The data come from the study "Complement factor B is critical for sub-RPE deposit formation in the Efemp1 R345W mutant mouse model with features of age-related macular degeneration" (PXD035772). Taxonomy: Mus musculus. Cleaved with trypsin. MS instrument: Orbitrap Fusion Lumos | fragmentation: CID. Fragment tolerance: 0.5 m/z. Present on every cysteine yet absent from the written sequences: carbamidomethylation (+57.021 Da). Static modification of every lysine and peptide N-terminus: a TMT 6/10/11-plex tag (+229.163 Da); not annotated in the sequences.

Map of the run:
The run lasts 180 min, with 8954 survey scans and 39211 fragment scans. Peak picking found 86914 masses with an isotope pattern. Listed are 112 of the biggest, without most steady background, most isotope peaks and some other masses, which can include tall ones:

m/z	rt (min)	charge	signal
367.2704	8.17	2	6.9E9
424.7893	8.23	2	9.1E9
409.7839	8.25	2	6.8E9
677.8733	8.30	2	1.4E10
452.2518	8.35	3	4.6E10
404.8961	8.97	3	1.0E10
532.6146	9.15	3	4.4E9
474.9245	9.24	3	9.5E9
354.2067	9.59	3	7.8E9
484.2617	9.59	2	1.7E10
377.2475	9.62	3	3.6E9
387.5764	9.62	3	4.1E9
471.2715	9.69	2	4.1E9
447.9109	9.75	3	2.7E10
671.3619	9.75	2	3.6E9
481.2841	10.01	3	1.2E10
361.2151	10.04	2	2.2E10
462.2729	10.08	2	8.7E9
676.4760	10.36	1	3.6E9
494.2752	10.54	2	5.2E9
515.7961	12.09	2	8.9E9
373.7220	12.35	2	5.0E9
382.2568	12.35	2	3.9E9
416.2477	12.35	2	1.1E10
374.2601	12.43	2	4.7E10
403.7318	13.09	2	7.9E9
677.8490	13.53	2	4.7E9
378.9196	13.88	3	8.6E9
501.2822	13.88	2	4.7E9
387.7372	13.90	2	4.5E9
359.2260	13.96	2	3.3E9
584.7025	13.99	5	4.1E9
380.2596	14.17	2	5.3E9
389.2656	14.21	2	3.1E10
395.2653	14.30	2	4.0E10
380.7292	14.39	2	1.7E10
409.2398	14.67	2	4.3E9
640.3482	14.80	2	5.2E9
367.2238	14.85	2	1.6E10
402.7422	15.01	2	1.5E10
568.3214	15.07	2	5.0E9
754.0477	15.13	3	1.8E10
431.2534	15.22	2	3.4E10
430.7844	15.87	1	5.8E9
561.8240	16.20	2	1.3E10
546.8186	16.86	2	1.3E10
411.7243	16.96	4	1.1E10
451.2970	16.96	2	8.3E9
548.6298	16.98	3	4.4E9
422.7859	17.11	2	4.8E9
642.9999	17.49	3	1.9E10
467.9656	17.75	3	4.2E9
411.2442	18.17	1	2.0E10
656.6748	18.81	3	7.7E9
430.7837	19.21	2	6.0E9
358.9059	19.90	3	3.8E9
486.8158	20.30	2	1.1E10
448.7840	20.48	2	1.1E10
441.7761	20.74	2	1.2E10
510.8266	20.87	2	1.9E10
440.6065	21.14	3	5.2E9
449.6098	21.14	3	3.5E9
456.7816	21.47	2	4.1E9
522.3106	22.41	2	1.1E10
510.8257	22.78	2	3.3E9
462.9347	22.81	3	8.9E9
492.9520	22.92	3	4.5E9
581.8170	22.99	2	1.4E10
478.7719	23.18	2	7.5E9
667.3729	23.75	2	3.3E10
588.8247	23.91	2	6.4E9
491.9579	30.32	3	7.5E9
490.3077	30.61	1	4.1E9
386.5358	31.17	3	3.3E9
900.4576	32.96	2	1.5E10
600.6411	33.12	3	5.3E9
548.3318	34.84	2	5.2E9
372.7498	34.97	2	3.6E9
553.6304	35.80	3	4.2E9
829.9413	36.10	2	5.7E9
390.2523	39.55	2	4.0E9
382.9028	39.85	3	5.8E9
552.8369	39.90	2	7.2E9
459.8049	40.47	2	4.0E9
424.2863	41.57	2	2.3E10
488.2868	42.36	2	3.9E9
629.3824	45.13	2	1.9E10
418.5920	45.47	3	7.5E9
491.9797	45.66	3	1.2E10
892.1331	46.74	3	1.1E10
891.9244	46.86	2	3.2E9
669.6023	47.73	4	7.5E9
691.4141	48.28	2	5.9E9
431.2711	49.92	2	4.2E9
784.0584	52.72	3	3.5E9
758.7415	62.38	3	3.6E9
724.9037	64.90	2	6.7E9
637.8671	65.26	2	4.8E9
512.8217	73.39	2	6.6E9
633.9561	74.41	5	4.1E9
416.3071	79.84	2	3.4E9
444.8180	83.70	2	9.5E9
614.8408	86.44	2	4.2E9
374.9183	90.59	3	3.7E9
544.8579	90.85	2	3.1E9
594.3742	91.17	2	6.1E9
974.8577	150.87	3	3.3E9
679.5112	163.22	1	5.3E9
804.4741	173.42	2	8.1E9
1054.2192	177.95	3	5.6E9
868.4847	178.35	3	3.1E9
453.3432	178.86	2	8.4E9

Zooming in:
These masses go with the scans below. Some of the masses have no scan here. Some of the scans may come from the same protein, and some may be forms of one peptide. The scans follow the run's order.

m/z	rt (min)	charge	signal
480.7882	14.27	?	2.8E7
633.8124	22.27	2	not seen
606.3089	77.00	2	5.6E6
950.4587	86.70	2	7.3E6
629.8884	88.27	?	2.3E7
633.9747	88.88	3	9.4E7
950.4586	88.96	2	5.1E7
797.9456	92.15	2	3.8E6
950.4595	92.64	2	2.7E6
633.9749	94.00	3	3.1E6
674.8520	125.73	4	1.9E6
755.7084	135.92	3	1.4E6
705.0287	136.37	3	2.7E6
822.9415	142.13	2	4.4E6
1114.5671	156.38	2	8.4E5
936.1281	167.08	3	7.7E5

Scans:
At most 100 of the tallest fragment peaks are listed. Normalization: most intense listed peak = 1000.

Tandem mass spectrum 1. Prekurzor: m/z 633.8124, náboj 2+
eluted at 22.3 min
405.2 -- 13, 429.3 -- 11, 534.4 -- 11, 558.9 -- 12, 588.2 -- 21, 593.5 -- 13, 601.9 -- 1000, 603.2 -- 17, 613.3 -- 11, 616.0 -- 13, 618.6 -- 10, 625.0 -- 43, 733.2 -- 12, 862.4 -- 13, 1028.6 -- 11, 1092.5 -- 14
Interpretation: NIM(ox)EETER
Confidence in the match: probable
From: RING finger protein 214 (Rnf214, Q8BFU3)
Identified fragments: {"625.0": "parent-18^2+", "1092.5": "b7", "405.2": "y3", "862.4": "b5", "429.3": "a2"}

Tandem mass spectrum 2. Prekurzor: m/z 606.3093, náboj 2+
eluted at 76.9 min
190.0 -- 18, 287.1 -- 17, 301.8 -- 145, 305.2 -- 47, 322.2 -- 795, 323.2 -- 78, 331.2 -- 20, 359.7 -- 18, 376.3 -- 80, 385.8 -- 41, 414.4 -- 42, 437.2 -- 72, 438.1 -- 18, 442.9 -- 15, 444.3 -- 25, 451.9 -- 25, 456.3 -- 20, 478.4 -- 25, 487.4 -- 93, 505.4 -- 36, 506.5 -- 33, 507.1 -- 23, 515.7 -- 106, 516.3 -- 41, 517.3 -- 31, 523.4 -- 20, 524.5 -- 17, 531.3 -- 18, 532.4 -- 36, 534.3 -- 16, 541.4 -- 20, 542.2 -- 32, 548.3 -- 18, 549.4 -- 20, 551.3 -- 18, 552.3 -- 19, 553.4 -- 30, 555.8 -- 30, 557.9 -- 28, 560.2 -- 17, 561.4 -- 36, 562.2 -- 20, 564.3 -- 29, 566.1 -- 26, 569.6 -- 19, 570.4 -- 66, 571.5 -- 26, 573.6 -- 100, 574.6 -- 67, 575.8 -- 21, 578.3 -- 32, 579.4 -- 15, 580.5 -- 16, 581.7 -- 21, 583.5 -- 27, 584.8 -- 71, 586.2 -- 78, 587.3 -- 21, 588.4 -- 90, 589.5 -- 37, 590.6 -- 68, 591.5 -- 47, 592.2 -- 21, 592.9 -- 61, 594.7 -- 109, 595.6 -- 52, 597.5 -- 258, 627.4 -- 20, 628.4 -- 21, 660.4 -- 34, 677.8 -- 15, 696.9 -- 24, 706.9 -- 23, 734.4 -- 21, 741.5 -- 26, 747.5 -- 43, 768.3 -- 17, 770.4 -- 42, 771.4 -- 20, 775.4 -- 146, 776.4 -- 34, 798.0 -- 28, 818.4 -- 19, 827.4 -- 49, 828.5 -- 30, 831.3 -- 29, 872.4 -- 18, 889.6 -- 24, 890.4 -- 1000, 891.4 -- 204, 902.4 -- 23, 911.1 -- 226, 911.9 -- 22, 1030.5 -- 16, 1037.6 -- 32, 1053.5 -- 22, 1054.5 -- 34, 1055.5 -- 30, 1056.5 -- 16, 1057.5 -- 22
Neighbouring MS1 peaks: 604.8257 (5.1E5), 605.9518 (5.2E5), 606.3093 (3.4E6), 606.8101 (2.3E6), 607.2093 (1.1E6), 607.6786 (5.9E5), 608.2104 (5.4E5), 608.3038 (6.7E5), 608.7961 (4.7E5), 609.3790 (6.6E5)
Interpretation: TLSEDDFR
Confidence in the match: secure
From: Sodium channel protein type 7 subunit alpha (Scn7a, B1AYL1)
Identified fragments: {"890.4": "b6", "322.2": "y2", "597.5": "parent-18^2+", "891.4": "b6 13C", "775.4": "b5", "437.2": "y3", "305.2": "y2-17", "660.4": "b4", "776.4": "b5 13C", "1037.6": "b7", "444.3": "b2", "331.2": "b1", "438.1": "y3 13C"}

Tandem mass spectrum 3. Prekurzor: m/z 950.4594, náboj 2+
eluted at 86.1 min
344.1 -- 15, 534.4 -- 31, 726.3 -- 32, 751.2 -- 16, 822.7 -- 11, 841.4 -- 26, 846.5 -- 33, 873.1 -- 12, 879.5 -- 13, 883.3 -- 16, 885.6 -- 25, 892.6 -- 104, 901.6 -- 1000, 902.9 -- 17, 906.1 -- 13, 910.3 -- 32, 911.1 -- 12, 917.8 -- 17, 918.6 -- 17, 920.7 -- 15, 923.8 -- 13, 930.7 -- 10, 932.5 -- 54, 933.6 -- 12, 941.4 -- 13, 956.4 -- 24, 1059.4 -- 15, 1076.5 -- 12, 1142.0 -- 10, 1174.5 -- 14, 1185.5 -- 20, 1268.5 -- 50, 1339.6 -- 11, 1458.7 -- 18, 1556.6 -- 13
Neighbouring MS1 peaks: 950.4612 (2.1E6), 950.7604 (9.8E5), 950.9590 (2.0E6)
Interpretation: NPLGDDDASAT(ph)ASK
Confidence in the match: probable
Also possible: NPLGDDDAS(ph)ATASK [outside chance]
From: Rhodopsin (Rho, P15409)
Identified fragments under the best match: {"901.6": "parent-98^2+", "1268.5": "b11-98", "846.5": "y7-98", "726.3": "b5", "534.4": "y3", "841.4": "b6", "956.4": "b7", "1185.5": "b10", "1458.7": "y13-98", "344.1": "b1", "1076.5": "y9-98", "1339.6": "b12-98"}

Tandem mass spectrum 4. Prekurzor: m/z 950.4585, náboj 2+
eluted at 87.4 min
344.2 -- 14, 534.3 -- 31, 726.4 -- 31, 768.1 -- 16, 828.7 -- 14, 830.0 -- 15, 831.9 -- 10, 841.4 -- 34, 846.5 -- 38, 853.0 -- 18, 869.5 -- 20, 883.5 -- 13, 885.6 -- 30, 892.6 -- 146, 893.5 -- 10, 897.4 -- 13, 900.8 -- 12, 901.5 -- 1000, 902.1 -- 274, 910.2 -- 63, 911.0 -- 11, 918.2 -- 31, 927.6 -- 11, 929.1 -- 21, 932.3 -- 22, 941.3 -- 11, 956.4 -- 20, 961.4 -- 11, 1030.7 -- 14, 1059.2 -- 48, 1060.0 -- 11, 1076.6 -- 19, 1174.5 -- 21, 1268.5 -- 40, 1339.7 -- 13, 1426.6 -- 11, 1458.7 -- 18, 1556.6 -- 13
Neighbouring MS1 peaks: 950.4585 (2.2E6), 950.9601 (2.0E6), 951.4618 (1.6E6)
Same precursor as scan 3. A modification may sit on another residue here, which would move the fragments between the two sites. Shared peaks include that scan's b1, b5, b6, b7 and y3.
Interpretation: NPLGDDDAS(ph)ATASK
Confidence in the match: uncertain
Also possible: NPLGDDDASAT(ph)ASK [uncertain]
From: Rhodopsin (Rho, P15409)
Identified fragments under the best match: {"901.5": "parent-98^2+", "1268.5": "b11-98", "846.5": "y7-98", "841.4": "b6", "534.3": "y3", "726.4": "b5", "1174.5": "y9", "956.4": "b7", "1076.6": "y9-98", "1458.7": "y13-98", "344.2": "b1", "1339.7": "b12-98", "1426.6": "b13-98", "961.4": "y8-98"}

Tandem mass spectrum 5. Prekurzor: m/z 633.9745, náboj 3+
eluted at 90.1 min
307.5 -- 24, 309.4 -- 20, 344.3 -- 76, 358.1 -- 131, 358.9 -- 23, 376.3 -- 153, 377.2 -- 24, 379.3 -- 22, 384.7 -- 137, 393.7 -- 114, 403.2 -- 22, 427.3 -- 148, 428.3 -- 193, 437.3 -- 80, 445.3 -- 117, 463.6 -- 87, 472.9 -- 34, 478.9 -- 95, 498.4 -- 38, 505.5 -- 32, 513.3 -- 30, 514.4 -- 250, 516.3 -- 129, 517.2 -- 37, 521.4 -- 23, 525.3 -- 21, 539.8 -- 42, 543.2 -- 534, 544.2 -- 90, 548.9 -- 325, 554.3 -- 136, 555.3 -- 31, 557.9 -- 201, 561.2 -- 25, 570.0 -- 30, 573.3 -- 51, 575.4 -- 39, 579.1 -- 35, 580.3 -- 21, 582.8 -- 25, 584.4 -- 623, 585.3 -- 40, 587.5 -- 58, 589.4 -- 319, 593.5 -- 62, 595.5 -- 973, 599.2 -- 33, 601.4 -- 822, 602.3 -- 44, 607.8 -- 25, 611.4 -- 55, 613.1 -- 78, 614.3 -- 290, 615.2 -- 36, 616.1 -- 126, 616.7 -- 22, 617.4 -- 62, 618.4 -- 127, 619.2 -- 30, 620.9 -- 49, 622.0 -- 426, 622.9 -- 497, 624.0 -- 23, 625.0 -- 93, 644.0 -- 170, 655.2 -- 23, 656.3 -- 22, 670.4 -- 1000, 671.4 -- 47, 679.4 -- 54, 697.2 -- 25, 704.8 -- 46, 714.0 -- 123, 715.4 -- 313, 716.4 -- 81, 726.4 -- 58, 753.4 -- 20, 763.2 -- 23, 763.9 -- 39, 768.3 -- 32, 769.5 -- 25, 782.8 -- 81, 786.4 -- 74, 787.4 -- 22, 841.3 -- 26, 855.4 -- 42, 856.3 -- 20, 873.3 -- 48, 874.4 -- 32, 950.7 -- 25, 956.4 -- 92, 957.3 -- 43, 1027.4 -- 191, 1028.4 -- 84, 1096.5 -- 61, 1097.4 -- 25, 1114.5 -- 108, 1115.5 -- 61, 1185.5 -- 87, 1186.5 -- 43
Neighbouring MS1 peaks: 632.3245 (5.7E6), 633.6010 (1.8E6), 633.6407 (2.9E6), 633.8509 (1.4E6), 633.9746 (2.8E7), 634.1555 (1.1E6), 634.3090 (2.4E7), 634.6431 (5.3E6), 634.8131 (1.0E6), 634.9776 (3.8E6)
Same neutral mass as scan 3, at another charge, but 4 min later. A modification may sit on another residue here, which would move the fragments between the two sites. Recurring here: that scan's b5, b6, b7 and b10.
Interpretation: NPLGDDDASATAS(ph)K
Confidence in the match: secure
From: Rhodopsin (Rho, P15409)
Identified fragments: {"670.4": "b12-18^2+", "601.4": "parent-98^3+", "584.4": "b10-18^2+", "543.2": "y2", "548.9": "b9-18^2+", "715.4": "y4", "614.3": "y3", "514.4": "b8^2+", "557.9": "b9^2+", "1027.4": "b8", "644.0": "b11^2+", "376.3": "y1", "554.3": "b3", "516.3": "y3-98", "714.0": "b13-98^2+", "445.3": "y2-98", "393.7": "y5^2+", "1114.5": "b9", "478.9": "b7^2+", "625.0": "y11-98^2+", "956.4": "b7", "544.2": "y2 13C", "1185.5": "b10", "1028.4": "b8 13C", "716.4": "y4 13C", "437.3": "y6^2+", "786.4": "y5", "617.4": "y4-98", "1096.5": "b9-18", "1115.5": "b9 13C", "726.4": "b5", "611.4": "b4", "873.3": "y6", "1186.5": "b10 13C", "957.3": "b7 13C", "855.4": "y6-18", "517.2": "y3-98 13C", "615.2": "y3 13C", "874.4": "y6 13C", "555.3": "b3 13C", "841.3": "b6", "1097.4": "b9-18 13C", "377.2": "y1 13C", "787.4": "y5 13C", "856.3": "y6-18 13C"}

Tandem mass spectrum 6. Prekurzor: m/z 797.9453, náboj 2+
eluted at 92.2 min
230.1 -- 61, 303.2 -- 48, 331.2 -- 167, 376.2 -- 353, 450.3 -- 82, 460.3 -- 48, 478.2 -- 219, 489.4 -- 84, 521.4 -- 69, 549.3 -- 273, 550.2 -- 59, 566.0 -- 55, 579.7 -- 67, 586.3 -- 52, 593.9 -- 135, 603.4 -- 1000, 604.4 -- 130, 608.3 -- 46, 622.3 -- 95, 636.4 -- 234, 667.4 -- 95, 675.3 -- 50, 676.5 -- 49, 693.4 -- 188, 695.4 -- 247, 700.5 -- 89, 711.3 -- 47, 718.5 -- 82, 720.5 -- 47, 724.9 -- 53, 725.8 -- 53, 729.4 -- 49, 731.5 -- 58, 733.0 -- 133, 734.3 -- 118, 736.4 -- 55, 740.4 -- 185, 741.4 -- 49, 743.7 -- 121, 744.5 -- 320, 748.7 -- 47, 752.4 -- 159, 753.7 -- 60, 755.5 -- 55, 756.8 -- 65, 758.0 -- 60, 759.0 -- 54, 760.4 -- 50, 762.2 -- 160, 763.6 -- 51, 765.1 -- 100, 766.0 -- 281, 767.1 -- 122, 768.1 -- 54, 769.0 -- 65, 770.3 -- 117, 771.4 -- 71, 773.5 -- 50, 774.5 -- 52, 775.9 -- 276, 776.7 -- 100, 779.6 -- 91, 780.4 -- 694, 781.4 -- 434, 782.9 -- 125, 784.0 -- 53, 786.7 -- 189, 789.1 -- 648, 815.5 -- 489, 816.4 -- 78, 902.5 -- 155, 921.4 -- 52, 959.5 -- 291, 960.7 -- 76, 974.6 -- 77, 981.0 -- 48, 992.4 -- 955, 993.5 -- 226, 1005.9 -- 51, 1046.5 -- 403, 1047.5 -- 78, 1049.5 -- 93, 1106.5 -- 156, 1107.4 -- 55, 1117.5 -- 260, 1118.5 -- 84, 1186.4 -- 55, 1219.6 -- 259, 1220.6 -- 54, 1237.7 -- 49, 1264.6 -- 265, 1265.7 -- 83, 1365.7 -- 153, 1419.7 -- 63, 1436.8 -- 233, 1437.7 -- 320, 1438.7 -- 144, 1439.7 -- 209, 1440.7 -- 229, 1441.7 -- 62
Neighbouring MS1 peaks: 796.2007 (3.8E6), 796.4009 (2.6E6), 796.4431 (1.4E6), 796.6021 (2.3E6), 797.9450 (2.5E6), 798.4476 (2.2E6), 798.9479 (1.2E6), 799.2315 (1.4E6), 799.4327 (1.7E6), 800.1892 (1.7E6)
Interpretation: TFASGSPDNIK
Confidence in the match: secure
From: Pleiotropic regulator 1 (Plrg1, Q922V4)
Identified fragments: {"603.4": "y3", "992.4": "b8", "780.4": "b6", "789.1": "parent-18^2+", "815.5": "y5", "781.4": "b6 13C", "1046.5": "y8", "376.2": "y1", "959.5": "y7", "549.3": "b3", "1264.6": "y10", "1117.5": "y9", "1219.6": "b10", "636.4": "b4", "993.5": "b8 13C", "478.2": "b2", "693.4": "b5", "331.2": "b1", "752.4": "a6", "1106.5": "b9", "902.5": "y6", "604.4": "y3 13C", "489.4": "y2", "1118.5": "y9 13C", "1265.7": "y10 13C", "450.3": "a2", "718.5": "y4", "1047.5": "y8 13C", "816.4": "y5 13C", "974.6": "b8-18", "960.7": "y7 13C", "521.4": "a3", "550.2": "b3 13C", "1107.4": "b9 13C", "1220.6": "b10 13C", "586.3": "y3-17", "675.3": "b5-18", "460.3": "b2-18", "303.2": "a1", "608.3": "a4"}

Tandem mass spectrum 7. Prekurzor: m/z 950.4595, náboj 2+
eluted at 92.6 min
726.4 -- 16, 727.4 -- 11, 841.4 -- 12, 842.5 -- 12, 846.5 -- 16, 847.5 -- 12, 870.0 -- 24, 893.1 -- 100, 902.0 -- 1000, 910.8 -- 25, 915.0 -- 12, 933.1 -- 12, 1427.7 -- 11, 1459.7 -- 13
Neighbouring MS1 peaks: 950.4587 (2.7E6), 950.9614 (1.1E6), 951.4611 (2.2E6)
Interpretation: NPLGDDDASATAS(ph)K
Confidence in the match: outside chance
Also possible: NPLGDDDASAT(ph)ASK [outside chance]; NPLGDDDAS(ph)ATASK [outside chance]
From: Rhodopsin (Rho, P15409)
Identified fragments under the best match: {"726.4": "b5", "846.5": "y7-98", "841.4": "b6"}

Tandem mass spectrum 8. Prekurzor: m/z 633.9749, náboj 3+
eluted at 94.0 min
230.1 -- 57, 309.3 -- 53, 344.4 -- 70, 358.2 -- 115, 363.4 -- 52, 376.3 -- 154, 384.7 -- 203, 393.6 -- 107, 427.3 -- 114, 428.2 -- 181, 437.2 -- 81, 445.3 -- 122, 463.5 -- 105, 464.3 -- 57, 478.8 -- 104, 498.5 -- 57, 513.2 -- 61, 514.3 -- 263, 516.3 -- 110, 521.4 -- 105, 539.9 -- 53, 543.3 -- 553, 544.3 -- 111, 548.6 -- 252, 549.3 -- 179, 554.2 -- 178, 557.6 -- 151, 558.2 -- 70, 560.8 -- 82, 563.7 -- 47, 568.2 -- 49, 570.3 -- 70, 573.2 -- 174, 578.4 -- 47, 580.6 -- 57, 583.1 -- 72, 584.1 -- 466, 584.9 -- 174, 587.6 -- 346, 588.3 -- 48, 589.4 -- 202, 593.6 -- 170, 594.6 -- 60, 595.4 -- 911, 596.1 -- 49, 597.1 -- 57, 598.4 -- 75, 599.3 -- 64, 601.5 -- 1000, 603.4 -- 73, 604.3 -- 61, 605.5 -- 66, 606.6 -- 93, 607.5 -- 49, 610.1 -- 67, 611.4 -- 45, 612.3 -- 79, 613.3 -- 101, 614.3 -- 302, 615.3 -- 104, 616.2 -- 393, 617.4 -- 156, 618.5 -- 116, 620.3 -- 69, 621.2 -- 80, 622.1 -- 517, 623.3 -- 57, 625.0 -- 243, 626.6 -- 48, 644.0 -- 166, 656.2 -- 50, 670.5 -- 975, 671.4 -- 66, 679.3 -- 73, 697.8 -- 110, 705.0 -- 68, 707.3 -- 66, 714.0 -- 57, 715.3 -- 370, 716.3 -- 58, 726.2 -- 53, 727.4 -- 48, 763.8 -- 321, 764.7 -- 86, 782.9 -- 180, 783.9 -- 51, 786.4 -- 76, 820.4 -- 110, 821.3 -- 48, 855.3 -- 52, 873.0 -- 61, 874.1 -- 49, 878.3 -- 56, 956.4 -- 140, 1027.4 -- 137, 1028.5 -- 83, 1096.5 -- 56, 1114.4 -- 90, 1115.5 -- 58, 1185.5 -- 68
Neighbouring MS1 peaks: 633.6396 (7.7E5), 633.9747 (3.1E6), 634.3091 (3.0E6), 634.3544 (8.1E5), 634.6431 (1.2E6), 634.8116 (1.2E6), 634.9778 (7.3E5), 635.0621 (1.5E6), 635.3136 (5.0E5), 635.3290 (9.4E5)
The same precursor as scan 5, but 4 min later. The peaks in common include that scan's b10, b11^2+, y1, y2, y3, y4, y5 and y6^2+.
Interpretation: NPLGDDDASATAS(ph)K
Confidence in the match: secure
From: Rhodopsin (Rho, P15409)
Identified fragments: {"601.5": "parent-98^3+", "670.5": "b12-18^2+", "543.3": "y2", "715.3": "y4", "587.6": "y9^2+", "614.3": "y3", "514.3": "b8^2+", "625.0": "y11-98^2+", "554.2": "b3", "593.6": "b10^2+", "644.0": "b11^2+", "376.3": "y1", "956.4": "b7", "1027.4": "b8", "445.3": "y2-98", "358.2": "y1-18 or y4^2+", "544.3": "y2 13C", "516.3": "y3-98", "521.4": "y8-18^2+", "478.8": "b7^2+", "615.3": "y3 13C", "1114.4": "b9", "1028.5": "b8 13C", "437.2": "y6^2+", "786.4": "y5", "1185.5": "b10", "716.3": "y4 13C", "1115.5": "b9 13C", "714.0": "b13-98^2+", "309.3": "y4-98^2+", "611.4": "b4"}

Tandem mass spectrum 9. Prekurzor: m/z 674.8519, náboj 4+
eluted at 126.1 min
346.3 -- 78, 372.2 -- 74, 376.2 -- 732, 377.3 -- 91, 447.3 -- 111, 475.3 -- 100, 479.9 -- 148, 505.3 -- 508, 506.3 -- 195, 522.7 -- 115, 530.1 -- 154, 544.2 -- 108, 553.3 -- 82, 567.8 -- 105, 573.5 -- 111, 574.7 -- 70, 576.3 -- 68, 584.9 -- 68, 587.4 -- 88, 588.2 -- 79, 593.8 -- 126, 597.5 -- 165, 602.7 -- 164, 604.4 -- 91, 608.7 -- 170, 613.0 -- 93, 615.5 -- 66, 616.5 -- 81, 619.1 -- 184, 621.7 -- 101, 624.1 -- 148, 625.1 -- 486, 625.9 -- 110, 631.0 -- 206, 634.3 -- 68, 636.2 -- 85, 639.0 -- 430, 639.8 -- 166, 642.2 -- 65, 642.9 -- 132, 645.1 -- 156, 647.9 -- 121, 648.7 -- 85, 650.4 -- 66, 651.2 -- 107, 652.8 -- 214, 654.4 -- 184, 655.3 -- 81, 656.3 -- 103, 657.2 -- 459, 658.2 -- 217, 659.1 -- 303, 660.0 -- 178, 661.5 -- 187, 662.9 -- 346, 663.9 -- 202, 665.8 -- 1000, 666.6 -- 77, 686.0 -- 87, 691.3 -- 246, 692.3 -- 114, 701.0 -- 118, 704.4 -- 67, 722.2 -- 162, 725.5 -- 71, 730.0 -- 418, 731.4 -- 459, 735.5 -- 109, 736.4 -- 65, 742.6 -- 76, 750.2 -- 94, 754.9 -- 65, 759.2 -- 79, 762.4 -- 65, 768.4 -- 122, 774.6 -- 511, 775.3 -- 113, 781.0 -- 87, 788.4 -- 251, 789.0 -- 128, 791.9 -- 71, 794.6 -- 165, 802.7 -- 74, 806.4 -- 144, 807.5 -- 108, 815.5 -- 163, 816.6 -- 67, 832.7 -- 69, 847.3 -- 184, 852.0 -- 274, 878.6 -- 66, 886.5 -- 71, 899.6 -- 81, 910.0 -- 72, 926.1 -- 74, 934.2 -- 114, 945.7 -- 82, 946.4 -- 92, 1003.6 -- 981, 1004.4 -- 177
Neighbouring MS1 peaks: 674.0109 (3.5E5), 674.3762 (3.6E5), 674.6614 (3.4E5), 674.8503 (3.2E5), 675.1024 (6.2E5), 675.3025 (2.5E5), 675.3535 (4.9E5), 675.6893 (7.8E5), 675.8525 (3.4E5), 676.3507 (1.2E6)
Interpretation: KQEEATALEEDSTDWEK
Confidence in the match: secure
From: Synapse-associated protein 1 (Syap1, Q9D5V6)
Identified fragments: {"665.8": "b8^2+", "1003.6": "b14^2+", "376.2": "y1", "505.3": "y2", "730.0": "b9^2+", "852.0": "b11^2+", "691.3": "y3", "506.3": "y2 13C", "794.6": "b10^2+", "806.4": "y4", "692.3": "y3 13C", "573.5": "b6^2+", "377.3": "y1 13C", "587.4": "b1", "346.3": "y3^2+"}

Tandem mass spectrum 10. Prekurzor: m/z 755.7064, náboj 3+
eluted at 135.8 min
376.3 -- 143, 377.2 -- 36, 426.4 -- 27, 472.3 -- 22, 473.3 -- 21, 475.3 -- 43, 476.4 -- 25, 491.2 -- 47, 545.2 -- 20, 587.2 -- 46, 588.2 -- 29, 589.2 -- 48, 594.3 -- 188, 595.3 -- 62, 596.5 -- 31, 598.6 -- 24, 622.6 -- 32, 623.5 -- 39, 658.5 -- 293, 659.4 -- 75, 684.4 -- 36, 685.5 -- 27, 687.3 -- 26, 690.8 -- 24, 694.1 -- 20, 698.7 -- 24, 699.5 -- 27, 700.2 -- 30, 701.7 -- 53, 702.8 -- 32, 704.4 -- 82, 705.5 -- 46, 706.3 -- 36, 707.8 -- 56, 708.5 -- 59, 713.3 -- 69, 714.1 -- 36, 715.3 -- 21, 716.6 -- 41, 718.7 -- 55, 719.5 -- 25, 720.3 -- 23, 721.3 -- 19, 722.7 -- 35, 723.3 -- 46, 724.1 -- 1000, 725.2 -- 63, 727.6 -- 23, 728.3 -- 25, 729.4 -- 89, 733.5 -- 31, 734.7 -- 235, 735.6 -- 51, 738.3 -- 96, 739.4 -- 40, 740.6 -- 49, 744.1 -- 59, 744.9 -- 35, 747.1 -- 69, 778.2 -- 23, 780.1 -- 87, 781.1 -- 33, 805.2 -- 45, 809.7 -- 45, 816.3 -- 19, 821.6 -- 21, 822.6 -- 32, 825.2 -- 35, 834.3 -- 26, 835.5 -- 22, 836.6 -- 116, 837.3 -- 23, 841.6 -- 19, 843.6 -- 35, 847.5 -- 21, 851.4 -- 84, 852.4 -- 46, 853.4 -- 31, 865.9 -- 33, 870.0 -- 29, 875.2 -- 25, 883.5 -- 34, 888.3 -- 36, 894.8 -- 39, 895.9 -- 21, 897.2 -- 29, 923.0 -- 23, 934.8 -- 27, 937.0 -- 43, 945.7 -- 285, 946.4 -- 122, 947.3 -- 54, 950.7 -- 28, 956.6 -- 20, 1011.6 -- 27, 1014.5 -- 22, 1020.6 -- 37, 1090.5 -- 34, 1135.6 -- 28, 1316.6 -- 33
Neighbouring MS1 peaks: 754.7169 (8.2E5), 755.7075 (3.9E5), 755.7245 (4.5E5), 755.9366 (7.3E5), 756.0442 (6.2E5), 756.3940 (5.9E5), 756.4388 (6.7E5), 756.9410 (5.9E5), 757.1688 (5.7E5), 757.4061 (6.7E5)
Interpretation: AEDLPQMDDAVM(ox)DNVK
Confidence in the match: probable
From: Dysferlin (Dysf, Q9ESD7)
Identified fragments: {"658.5": "b10^2+ or b4", "945.7": "b15^2+", "376.3": "y1", "851.4": "y5", "704.4": "y4", "705.5": "y4 13C", "852.4": "y5 13C", "475.3": "y2", "377.2": "y1 13C", "883.5": "b6", "1014.5": "b7", "545.2": "b3"}

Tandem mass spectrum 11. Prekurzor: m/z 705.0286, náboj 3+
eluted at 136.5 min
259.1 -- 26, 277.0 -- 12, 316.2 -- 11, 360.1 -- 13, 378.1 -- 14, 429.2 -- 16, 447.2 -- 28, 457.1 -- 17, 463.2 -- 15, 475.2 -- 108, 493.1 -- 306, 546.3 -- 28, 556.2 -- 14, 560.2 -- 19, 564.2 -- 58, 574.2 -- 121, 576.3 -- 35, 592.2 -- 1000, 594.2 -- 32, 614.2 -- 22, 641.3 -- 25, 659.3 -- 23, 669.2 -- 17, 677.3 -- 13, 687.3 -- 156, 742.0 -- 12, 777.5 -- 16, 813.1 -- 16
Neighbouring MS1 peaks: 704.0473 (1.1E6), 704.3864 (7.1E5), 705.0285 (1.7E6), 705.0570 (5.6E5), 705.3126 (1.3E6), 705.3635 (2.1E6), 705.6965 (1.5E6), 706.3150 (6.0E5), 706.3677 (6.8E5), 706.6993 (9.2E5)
Interpretation: LADPTGEDQALAAAAAEGGR
Confidence in the match: uncertain
From: PH domain leucine-rich repeat-containing protein phosphatase 1 (Phlpp1, Q8CHE4), if the peptide is right
Identified fragments: {"592.2": "y13-18^2+ or y13-17^2+"}

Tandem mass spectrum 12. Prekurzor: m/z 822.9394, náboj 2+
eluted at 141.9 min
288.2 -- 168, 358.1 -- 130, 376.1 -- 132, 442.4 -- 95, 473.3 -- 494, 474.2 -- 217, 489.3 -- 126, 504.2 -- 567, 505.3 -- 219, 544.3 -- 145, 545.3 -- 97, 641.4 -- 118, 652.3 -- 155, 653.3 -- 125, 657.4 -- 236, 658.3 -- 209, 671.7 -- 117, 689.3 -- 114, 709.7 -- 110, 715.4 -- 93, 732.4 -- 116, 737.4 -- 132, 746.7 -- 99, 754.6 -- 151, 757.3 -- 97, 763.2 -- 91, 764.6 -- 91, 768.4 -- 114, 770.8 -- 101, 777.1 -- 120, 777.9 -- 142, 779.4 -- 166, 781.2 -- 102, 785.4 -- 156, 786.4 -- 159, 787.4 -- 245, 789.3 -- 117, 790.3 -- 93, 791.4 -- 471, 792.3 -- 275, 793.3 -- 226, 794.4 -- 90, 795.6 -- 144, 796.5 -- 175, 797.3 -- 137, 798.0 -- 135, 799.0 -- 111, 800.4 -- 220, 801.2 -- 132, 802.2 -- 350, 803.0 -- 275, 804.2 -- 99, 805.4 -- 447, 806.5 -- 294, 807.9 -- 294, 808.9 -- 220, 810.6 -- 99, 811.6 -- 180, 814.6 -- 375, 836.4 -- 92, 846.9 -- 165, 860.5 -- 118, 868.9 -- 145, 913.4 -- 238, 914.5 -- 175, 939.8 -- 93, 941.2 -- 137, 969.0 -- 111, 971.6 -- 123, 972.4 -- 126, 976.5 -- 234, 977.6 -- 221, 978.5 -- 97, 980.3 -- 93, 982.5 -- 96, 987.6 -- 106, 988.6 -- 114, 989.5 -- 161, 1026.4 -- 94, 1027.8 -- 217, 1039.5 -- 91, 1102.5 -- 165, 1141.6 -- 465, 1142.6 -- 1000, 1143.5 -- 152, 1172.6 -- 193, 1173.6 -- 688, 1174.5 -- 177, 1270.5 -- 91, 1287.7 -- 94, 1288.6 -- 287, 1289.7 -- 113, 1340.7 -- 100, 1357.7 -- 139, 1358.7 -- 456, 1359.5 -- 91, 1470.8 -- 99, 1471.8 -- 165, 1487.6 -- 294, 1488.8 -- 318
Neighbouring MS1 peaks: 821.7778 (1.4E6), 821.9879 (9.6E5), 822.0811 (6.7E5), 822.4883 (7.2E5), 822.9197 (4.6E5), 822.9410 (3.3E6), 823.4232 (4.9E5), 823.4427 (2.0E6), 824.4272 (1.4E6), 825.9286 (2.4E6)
Interpretation: QDAIQQLDSELR
Confidence in the match: secure
From: Neurofilament heavy polypeptide (Nefh, P19246)
Identified fragments: {"504.2": "y4", "473.3": "b2", "1141.6": "b8", "913.4": "b6", "657.4": "b4", "505.3": "y4 13C", "1172.6": "y10", "914.5": "b6 13C", "288.2": "y2", "785.4": "b5", "544.3": "b3", "1357.7": "b10", "860.5": "y7", "732.4": "y6", "768.4": "b5-17", "988.6": "y8", "1340.7": "b10-17", "1470.8": "b11", "1287.7": "y11", "715.4": "y6-17"}

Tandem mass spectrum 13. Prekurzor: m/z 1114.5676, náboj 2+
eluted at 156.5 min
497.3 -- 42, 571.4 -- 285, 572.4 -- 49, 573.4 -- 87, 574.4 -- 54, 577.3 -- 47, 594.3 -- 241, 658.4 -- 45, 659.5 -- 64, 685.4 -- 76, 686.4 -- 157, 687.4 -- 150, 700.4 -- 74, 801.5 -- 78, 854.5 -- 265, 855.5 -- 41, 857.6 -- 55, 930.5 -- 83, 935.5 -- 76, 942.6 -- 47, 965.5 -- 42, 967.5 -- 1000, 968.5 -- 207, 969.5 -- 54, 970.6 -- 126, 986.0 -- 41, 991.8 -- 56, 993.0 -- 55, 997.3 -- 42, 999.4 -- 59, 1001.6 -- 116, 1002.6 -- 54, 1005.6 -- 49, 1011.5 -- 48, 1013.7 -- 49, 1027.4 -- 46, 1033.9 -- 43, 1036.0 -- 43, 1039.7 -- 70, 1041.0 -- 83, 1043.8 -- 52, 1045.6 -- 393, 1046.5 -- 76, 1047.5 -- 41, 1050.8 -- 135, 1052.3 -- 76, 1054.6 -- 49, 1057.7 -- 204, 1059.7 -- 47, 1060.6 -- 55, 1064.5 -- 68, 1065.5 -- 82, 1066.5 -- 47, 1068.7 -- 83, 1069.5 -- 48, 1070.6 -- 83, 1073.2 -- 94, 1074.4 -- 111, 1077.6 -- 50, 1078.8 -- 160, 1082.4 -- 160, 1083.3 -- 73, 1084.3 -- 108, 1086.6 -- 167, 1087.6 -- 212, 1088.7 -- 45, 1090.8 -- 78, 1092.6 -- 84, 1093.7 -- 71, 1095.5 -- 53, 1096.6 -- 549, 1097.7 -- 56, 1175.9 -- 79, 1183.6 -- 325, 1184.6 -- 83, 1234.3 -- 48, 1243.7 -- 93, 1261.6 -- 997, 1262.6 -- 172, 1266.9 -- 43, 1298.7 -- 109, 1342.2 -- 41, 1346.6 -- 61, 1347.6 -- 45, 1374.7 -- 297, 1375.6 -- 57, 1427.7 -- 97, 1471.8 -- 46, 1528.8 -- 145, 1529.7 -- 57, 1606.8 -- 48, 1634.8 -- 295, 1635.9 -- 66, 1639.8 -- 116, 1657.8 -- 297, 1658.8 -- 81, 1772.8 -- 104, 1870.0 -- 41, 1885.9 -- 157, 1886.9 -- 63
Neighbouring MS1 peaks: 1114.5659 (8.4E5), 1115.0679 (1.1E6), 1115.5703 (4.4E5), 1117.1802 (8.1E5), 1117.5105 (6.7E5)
Interpretation: ILDETEDTDLPYPPPQR
Confidence in the match: secure
From: Dysferlin (Dysf, Q9ESD7)
Identified fragments: {"967.5": "y8", "1261.6": "b9", "1045.6": "b7", "1183.6": "y10", "1374.7": "b10", "1657.8": "y14", "1634.8": "b12", "571.4": "b3", "854.5": "y7", "594.3": "y5", "968.5": "y8 13C", "1262.6": "b9 13C", "1885.9": "y16", "1528.8": "y13", "1639.8": "y14-18", "1298.7": "y11", "1772.8": "y15", "1427.7": "y12", "1243.7": "b9-18", "930.5": "b6", "1184.6": "y10 13C", "1065.5": "y9-17", "1658.8": "y14 13C", "801.5": "b5", "1046.5": "b7 13C", "700.4": "b4", "1064.5": "y9-18", "1635.9": "b12 13C", "1886.9": "y16 13C", "1529.7": "y13 13C", "1375.6": "b10 13C", "572.4": "b3 13C", "1606.8": "a12", "577.3": "y5-17", "1066.5": "y9-17 13C", "1471.8": "b11", "497.3": "y4", "855.5": "y7 13C"}

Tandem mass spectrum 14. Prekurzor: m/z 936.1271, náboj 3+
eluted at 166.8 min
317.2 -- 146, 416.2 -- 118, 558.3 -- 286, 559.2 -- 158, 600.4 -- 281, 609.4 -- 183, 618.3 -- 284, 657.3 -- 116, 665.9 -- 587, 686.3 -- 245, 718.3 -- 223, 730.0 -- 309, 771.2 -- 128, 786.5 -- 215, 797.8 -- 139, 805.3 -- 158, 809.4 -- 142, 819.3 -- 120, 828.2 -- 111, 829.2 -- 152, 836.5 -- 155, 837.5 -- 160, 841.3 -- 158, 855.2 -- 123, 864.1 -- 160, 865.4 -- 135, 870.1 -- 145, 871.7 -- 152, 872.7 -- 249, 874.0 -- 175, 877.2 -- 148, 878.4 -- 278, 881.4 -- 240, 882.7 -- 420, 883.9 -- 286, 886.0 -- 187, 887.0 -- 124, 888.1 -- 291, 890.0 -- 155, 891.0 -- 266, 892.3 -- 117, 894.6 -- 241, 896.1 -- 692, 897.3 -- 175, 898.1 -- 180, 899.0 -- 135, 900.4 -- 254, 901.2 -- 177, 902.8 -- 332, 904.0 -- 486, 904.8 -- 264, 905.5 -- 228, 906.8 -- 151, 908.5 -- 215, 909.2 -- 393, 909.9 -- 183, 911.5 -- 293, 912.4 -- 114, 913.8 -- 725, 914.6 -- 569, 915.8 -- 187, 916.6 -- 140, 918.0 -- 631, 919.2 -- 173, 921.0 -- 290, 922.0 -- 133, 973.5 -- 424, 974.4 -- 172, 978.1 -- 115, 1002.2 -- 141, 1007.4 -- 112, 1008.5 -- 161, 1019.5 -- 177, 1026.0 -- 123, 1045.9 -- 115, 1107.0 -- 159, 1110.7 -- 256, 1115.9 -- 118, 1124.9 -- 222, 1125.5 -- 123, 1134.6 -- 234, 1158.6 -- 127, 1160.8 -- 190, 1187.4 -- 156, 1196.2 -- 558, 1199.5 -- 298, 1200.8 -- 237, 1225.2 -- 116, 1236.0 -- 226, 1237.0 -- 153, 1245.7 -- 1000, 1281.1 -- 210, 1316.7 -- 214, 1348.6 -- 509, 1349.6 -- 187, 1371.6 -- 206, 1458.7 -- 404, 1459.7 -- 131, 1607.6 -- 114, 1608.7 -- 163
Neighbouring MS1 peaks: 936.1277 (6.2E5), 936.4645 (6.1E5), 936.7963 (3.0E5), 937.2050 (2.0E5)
Interpretation: GAASSTDSLDTLSN(deam)GPEGCVVAAVAAR
Confidence in the match: probable
From: Neurofilament heavy polypeptide (Nefh, P19246)
Identified fragments: {"1245.7": "b24^2+", "1196.2": "b23^2+", "1348.6": "b12", "973.5": "y10", "1458.7": "y15", "730.0": "y15^2+", "1199.5": "y12", "558.3": "y6", "600.4": "y12^2+", "878.4": "a8", "686.3": "b6-18 or y14^2+", "894.6": "y18^2+", "718.3": "b13^2+", "1124.9": "b21^2+", "786.5": "y16^2+", "908.5": "b17-18^2+", "1316.7": "b26^2+", "1281.1": "b25^2+", "1371.6": "y14", "1160.8": "b22^2+", "1349.6": "b12 13C", "1019.5": "b9", "974.4": "y10 13C", "317.2": "y3", "1459.7": "y15 13C", "1026.0": "b19^2+", "819.3": "b7", "416.2": "y4", "1225.2": "y25^2+", "657.3": "y7"}

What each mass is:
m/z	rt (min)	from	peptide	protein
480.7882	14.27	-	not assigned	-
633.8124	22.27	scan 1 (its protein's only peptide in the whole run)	NIM(ox)EETER	Rnf214 (rests on one peptide)
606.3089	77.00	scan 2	TLSEDDFR	Scn7a
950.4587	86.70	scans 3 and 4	NPLGDDDASAT(ph)ASK (site uncertain)	Rho
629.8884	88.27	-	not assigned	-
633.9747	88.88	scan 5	NPLGDDDASATAS(ph)K	Rho
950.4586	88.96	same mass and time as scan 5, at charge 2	NPLGDDDASATAS(ph)K	Rho
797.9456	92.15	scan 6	TFASGSPDNIK	Plrg1
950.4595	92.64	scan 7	NPLGDDDASATAS(ph)K (site uncertain)	Rho
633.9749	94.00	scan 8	NPLGDDDASATAS(ph)K	Rho
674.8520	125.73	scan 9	KQEEATALEEDSTDWEK	Syap1
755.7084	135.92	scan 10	AEDLPQMDDAVM(ox)DNVK	Dysf
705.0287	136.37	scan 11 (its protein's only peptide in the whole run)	LADPTGEDQALAAAAAEGGR (uncertain)	Phlpp1, if the peptide is right (rests on one peptide)
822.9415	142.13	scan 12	QDAIQQLDSELR	Nefh
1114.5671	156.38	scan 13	ILDETEDTDLPYPPPQR	Dysf
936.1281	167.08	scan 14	GAASSTDSLDTLSN(deam)GPEGCVVAAVAAR	Nefh

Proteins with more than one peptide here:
- Scans 10 and 13: 2 peptides of Dysferlin (Dysf, Q9ESD7). These scans cover residues 390-405 and 1308-1324 of its 2090 residues.
- Scans 12 and 14: 2 peptides of Neurofilament heavy polypeptide (Nefh, P19246). These scans cover residues 67-93 and 359-370 of its 1090 residues.